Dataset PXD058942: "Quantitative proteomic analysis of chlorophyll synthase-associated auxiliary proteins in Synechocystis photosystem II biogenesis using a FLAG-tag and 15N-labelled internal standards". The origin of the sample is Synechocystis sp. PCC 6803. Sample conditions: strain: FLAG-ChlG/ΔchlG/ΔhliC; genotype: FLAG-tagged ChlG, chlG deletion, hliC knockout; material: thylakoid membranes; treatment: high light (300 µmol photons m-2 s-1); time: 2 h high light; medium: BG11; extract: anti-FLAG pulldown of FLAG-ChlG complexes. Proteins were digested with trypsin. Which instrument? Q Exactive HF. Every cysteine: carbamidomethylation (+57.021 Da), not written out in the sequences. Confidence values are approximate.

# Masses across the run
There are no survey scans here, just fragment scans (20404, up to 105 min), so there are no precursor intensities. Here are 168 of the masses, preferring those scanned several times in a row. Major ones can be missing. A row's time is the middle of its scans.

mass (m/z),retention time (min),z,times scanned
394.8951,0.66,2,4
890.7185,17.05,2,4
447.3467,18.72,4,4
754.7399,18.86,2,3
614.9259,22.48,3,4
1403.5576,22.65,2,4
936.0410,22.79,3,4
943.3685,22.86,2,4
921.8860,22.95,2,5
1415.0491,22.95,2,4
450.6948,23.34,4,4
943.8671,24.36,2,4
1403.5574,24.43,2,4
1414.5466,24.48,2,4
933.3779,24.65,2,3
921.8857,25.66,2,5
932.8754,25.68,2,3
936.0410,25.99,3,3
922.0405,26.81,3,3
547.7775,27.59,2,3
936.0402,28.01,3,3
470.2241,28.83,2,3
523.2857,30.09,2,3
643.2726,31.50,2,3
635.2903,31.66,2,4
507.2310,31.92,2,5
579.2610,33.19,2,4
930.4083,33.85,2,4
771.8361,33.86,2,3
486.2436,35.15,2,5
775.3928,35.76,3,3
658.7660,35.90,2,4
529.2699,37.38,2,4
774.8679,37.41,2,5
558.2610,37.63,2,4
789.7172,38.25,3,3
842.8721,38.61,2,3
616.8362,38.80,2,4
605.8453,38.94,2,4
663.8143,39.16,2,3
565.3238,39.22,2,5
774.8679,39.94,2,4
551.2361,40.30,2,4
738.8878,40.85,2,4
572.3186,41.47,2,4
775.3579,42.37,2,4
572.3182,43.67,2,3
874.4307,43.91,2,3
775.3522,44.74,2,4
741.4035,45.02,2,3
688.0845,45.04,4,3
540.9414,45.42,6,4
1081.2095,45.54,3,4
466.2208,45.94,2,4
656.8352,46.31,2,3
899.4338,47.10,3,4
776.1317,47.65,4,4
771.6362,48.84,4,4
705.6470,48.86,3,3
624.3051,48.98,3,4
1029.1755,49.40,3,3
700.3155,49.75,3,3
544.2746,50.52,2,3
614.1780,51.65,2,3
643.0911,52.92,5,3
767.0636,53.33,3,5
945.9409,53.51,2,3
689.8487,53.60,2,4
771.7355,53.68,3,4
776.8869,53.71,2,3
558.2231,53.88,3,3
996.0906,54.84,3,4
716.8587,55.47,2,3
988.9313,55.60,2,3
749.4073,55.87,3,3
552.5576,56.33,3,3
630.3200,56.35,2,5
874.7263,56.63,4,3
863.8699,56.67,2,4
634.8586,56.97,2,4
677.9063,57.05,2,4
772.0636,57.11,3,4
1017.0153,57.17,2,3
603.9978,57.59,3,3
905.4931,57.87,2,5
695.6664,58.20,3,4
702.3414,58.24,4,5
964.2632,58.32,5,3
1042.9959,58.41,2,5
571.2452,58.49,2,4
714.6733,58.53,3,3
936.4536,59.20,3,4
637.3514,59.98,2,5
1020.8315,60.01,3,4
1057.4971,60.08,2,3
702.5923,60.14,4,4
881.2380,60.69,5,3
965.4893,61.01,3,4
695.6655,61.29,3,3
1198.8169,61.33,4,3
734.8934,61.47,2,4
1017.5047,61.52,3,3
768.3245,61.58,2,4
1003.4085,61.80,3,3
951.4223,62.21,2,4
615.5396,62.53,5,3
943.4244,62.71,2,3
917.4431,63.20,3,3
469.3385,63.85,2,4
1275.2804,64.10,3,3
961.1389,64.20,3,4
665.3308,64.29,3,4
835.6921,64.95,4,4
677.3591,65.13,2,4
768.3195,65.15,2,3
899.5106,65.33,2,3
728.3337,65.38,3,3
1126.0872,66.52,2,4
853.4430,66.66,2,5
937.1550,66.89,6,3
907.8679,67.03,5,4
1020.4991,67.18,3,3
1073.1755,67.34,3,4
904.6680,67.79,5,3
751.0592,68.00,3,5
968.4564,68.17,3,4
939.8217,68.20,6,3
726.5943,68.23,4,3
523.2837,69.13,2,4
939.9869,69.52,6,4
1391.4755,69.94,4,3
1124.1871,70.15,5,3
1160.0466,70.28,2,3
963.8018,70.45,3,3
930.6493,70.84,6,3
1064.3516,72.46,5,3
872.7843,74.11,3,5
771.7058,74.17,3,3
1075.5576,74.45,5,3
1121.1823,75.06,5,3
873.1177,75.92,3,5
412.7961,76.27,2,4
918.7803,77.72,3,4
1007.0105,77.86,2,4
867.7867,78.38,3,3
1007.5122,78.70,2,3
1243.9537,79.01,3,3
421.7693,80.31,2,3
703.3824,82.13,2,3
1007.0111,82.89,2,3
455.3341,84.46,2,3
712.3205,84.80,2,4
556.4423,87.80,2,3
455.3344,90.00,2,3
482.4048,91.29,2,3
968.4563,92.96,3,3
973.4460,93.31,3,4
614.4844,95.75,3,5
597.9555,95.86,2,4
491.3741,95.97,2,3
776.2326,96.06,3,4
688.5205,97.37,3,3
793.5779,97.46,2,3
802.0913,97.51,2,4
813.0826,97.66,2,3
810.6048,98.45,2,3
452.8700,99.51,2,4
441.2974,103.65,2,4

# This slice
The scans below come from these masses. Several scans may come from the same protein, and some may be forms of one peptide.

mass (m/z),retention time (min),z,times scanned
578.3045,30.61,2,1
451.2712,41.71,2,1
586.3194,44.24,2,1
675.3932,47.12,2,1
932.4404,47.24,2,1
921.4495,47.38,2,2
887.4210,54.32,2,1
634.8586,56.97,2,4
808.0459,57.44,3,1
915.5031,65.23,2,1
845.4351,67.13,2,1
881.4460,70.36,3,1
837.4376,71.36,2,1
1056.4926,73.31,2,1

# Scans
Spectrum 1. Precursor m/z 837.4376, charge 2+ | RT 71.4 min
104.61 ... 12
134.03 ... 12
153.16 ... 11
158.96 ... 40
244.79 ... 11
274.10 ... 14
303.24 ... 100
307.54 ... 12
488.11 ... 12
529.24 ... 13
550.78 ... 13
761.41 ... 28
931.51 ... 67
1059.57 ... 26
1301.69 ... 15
Call: ASDVEIQGILMGVWR
ID confidence: 0.90
Also possible: none
Assignments:
mz,ion
274.10,b3
761.41,y6
931.51,y8
1059.57,y9

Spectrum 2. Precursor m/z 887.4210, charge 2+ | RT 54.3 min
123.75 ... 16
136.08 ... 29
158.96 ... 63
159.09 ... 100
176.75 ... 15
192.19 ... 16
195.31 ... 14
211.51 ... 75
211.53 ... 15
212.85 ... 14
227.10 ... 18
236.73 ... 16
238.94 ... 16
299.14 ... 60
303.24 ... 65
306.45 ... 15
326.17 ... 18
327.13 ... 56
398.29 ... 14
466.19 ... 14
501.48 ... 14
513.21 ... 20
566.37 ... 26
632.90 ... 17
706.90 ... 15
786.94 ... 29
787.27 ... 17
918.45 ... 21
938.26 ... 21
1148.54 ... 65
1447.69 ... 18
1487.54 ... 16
Call: YYWLTESEQDLQAK
ID confidence: 0.90
Also possible: none
Assignments:
mz,ion
136.08,immonium Y
159.09,immonium W
299.14,a2
327.13,b2
513.21,b3
918.45,y8
1148.54,y10
1447.69,y12

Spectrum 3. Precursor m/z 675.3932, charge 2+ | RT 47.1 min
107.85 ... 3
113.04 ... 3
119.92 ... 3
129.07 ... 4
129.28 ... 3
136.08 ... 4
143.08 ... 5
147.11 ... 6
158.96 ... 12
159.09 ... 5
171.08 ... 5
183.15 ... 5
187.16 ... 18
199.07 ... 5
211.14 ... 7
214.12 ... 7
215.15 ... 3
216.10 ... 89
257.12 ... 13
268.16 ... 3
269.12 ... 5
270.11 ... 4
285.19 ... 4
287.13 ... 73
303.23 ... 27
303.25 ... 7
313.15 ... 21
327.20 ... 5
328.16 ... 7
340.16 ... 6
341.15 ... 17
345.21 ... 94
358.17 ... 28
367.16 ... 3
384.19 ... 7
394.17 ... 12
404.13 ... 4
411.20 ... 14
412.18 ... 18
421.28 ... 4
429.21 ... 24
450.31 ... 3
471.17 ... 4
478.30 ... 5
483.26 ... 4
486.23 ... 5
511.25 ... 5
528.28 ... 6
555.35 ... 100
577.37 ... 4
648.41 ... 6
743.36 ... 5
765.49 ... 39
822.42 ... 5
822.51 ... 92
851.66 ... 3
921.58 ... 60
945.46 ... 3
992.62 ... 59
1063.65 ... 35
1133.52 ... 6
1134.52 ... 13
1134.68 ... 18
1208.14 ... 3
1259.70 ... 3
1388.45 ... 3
Call: TNAAAVGPIPLPTK
ID confidence: 0.99
Also possible: none
Assignments:
mz,ion
143.08,int(AA)
147.11,y1
183.15,int(PI-CO)
199.07,b2-NH3
211.14,int(PI)
214.12,int(AAA)
216.10,b2
257.12,int(NAA)
268.16,int(GPI)
269.12,b3-H2O
270.11,b3-NH3
287.13,b3
327.20,y3-H2O
328.16,int(NAAA)
340.16,b4-H2O
341.15,b4-NH3
345.21,y3
358.17,b4
411.20,b5-H2O
412.18,b5-NH3
421.28,int(PIPL)
429.21,b5
511.25,b6-NH3
528.28,b6
555.35,y5
765.49,y7
822.51,y8
921.58,y9
992.62,y10
1063.65,y11
1134.68,y12

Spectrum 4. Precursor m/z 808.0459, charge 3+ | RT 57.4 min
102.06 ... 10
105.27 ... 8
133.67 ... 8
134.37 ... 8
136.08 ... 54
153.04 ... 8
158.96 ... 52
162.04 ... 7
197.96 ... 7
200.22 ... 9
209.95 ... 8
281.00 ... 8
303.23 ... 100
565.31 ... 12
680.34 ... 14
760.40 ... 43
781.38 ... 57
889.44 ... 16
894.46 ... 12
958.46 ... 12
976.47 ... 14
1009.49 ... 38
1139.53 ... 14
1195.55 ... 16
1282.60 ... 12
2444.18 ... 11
Call: RFDELVESYSGEDLTDYNLR with an M+1 precursor
ID confidence: 0.99
Also possible: none
Assignments:
mz,ion
102.06,immonium E
136.08,immonium Y
565.31,y4
680.34,y5
760.40,b6
781.38,y6
889.44,b7
894.46,y7
958.46,b8-H2O
976.47,b8
1009.49,y8
1139.53,b9
1195.55,y10
1282.60,y11

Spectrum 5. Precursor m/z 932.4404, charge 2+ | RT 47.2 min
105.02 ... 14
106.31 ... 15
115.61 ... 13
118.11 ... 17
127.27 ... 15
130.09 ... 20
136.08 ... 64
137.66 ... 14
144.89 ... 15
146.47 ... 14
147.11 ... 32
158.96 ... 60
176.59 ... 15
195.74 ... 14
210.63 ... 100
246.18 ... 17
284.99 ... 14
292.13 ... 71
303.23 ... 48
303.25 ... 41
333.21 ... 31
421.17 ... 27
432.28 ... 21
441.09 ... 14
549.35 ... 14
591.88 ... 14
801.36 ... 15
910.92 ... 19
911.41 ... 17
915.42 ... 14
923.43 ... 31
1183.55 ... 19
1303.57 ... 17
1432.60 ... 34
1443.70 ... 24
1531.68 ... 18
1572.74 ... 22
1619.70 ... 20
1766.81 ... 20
Call: YQEFLTNNAAEEVSVK with a sodium ion in place of a proton (+21.982 Da) (unlocalised)
ID confidence: 0.90
Also possible: none
Assignments:
mz,ion
130.09,y1-NH3
136.08,immonium Y
147.11,y1
246.18,y2
292.13,b2
333.21,y3
421.17,b3
432.28,y4
923.43,precursor-H2O 2+
1183.55,y11
1303.57,b11
1432.60,b12
1443.70,y13
1531.68,b13
1572.74,y14

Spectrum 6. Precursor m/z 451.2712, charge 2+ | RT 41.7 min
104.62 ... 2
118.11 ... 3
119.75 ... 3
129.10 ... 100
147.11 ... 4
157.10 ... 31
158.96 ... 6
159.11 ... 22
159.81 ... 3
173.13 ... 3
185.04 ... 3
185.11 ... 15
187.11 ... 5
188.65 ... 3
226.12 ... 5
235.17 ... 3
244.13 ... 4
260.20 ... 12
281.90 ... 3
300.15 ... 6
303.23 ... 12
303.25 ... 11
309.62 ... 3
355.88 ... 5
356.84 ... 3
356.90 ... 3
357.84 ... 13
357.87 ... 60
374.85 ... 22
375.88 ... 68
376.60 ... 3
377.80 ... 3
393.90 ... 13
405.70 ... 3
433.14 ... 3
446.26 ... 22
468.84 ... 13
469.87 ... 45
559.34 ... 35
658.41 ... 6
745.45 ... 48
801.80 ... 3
Call: GVSVIGELK
ID confidence: 0.99
Also possible: none
Assignments:
mz,ion
129.10,a2
147.11,y1
157.10,b2
159.11,int(VS-CO)
187.11,int(VS)
226.12,b3-H2O
244.13,b3
260.20,y2
300.15,int(IGE)
446.26,y4
559.34,y5
658.41,y6
745.45,y7

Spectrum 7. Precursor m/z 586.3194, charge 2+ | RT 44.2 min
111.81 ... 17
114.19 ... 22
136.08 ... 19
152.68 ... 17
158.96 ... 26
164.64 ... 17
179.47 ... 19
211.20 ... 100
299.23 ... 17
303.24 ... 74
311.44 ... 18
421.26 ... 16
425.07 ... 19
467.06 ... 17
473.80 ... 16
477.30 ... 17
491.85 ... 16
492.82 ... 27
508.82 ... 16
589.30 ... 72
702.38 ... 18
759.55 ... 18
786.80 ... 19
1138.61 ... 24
Call: QDLLIPETSR
ID confidence: 0.60
Also possible: none
Assignments:
mz,ion
589.30,y5
702.38,y6

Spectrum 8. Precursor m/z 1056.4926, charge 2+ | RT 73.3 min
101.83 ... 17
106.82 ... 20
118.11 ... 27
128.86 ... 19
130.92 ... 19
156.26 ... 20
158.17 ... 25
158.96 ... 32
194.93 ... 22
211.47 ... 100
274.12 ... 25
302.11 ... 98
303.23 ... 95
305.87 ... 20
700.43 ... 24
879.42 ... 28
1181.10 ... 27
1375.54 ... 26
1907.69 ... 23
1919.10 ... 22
Call: DWLNFNEAELGEDGINFK with an M+1 precursor
ID confidence: 0.60
Also possible: none
Assignments:
mz,ion
274.12,a2
302.11,b2
879.42,y8

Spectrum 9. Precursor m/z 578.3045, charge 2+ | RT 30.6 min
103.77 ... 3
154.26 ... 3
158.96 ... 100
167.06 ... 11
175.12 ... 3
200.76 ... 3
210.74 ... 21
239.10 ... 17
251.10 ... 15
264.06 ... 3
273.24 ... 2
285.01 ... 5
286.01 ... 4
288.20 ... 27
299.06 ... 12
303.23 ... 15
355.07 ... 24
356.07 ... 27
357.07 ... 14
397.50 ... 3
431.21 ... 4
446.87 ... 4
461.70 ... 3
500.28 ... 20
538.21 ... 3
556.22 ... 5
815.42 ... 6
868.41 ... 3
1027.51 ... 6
Call: KPDLSDPDLR
ID confidence: 0.99
Also possible: none
Assignments:
mz,ion
175.12,y1
288.20,y2
500.28,y4
815.42,y7
868.41,b8
1027.51,y9

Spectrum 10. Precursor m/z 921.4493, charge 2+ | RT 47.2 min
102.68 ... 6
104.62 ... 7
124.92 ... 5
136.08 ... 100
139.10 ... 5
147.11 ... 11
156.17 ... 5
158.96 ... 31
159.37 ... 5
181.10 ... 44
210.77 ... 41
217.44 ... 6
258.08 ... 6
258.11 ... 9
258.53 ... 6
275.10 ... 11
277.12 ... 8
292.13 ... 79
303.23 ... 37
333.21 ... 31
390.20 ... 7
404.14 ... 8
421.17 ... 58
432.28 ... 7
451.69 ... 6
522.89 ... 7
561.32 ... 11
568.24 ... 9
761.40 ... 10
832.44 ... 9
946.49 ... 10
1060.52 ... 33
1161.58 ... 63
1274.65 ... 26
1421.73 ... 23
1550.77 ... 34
Relative to scan 5, the neutral mass is about 21.98 Da lighter. The peaks in common include that scan's b2, b3, y1, y3 and y4. Moved by the same mass: that scan's y11 to 1161.58, y13 to 1421.73, y14 to 1550.77.
Call: YQEFLTNNAAEEVSVK
ID confidence: 0.99
Also possible: none
Assignments:
mz,ion
136.08,immonium Y
147.11,y1
258.11,int(QE)
275.10,b2-NH3
277.12,int(EF)
292.13,b2
333.21,y3
390.20,int(EFL)
404.14,b3-NH3
421.17,b3
432.28,y4
561.32,y5
568.24,b4
761.40,y7
832.44,y8
946.49,y9
1060.52,y10
1161.58,y11
1274.65,y12
1421.73,y13
1550.77,y14

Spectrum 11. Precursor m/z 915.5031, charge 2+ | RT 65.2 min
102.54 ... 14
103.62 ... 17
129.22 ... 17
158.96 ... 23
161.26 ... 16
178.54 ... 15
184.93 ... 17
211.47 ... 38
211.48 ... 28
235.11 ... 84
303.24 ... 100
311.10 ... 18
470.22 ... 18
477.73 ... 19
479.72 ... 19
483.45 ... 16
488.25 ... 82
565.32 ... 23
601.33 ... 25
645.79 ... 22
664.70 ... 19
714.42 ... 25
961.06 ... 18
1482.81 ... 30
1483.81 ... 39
Call: AYLPTAEAVTVLLPTDR
ID confidence: 0.90
Also possible: none
Assignments:
mz,ion
235.11,b2
470.22,int(PTAEA)
488.25,y4
601.33,y5
714.42,y6
1482.81,y14
1483.81,y14 13C

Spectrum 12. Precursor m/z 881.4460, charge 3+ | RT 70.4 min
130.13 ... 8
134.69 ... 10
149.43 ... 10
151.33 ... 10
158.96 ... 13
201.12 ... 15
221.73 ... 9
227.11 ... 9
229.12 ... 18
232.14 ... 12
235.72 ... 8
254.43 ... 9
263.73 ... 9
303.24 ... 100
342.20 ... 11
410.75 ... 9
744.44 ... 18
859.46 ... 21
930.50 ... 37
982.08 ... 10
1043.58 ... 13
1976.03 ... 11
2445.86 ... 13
Call: VELTENHYNLQQELADALQSLGR with an M+1 precursor
ID confidence: 0.90
Also possible: none
Assignments:
mz,ion
201.12,a2
229.12,b2
232.14,y2
342.20,b3
744.44,y7
859.46,y8
930.50,y9
1043.58,y10

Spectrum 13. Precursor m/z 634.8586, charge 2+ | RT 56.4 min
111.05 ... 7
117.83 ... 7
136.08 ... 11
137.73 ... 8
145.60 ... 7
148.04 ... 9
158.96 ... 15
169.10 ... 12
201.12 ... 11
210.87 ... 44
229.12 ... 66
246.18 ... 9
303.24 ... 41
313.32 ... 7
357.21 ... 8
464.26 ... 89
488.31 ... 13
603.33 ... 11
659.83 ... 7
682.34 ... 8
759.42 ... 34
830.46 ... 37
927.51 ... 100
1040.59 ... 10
Call: LDLPAGVDIEVK
ID confidence: 0.99
Also possible: none
Assignments:
mz,ion
169.10,int(PA)
201.12,a2
229.12,b2
246.18,y2
357.21,y3-H2O
464.26,y9 2+
488.31,y4
603.33,y5
759.42,y7
830.46,y8
927.51,y9
1040.59,y10

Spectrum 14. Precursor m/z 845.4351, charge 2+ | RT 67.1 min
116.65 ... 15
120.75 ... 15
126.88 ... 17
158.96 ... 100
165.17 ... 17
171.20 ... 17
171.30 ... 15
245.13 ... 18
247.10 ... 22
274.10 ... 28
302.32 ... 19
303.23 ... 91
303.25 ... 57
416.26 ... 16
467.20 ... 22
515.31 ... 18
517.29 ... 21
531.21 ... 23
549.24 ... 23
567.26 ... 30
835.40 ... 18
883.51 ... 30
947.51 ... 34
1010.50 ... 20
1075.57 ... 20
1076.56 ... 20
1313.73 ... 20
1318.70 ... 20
Compared with scan 1, the neutral mass is about 16.00 Da heavier. Shared peaks include that scan's b3. Shifted by that mass: that scan's y8 to 947.51, y9 to 1075.57.
Call: ASDVEIQGILM(+15.99)GVWR
ID confidence: 0.90
Also possible: none
Assignments:
mz,ion
274.10,b3
517.29,y4
883.51,y8-CH4SO
947.51,y8
1075.57,y9

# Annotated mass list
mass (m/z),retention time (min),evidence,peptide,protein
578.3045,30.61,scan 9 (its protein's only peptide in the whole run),KPDLSDPDLR,petD (rests on one peptide)
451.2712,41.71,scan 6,GVSVIGELK,lexA
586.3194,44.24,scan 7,QDLLIPETSR (uncertain),"Slr0907 protein (Q55374), if the peptide is right"
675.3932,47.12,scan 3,TNAAAVGPIPLPTK,rpsJ
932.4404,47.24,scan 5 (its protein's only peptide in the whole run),"YQEFLTNNAAEEVSVK, carrying a sodium ion in place of a proton (+21.982 Da) at an undetermined site",rpsF (rests on one peptide)
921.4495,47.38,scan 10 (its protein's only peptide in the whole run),YQEFLTNNAAEEVSVK,rpsF (rests on one peptide)
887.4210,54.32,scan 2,YYWLTESEQDLQAK,Slr0907 protein (Q55374)
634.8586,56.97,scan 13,LDLPAGVDIEVK,rpsJ
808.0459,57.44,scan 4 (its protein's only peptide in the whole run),RFDELVESYSGEDLTDYNLR with an M+1 precursor,ndhM (rests on one peptide)
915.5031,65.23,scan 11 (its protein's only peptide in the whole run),AYLPTAEAVTVLLPTDR,glgB (rests on one peptide)
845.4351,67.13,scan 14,ASDVEIQGILM(+15.99)GVWR,lexA
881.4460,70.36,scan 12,VELTENHYNLQQELADALQSLGR with an M+1 precursor,Slr0907 protein (Q55374)
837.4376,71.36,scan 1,ASDVEIQGILMGVWR,lexA
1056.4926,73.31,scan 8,DWLNFNEAELGEDGINFK with an M+1 precursor (uncertain),"Slr0907 protein (Q55374), if the peptide is right"

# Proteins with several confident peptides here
- Scans 1, 6 and 14: 2 peptides of Transcription regulator LexA (lexA, P73722). These scans cover residues 75-83 and 184-198 of its 203 residues.
- Scans 2 and 12: 2 peptides of Slr0907 protein (slr0907, Q55374). These scans cover residues 2-24 and 615-628 of its 1014 residues. Scans 7 and 8 may belong here too.
- Scans 3 and 13: 2 peptides of Small ribosomal subunit protein uS10 (rpsJ, P74226). These scans cover residues 35-48 and 93-104 of its 105 residues.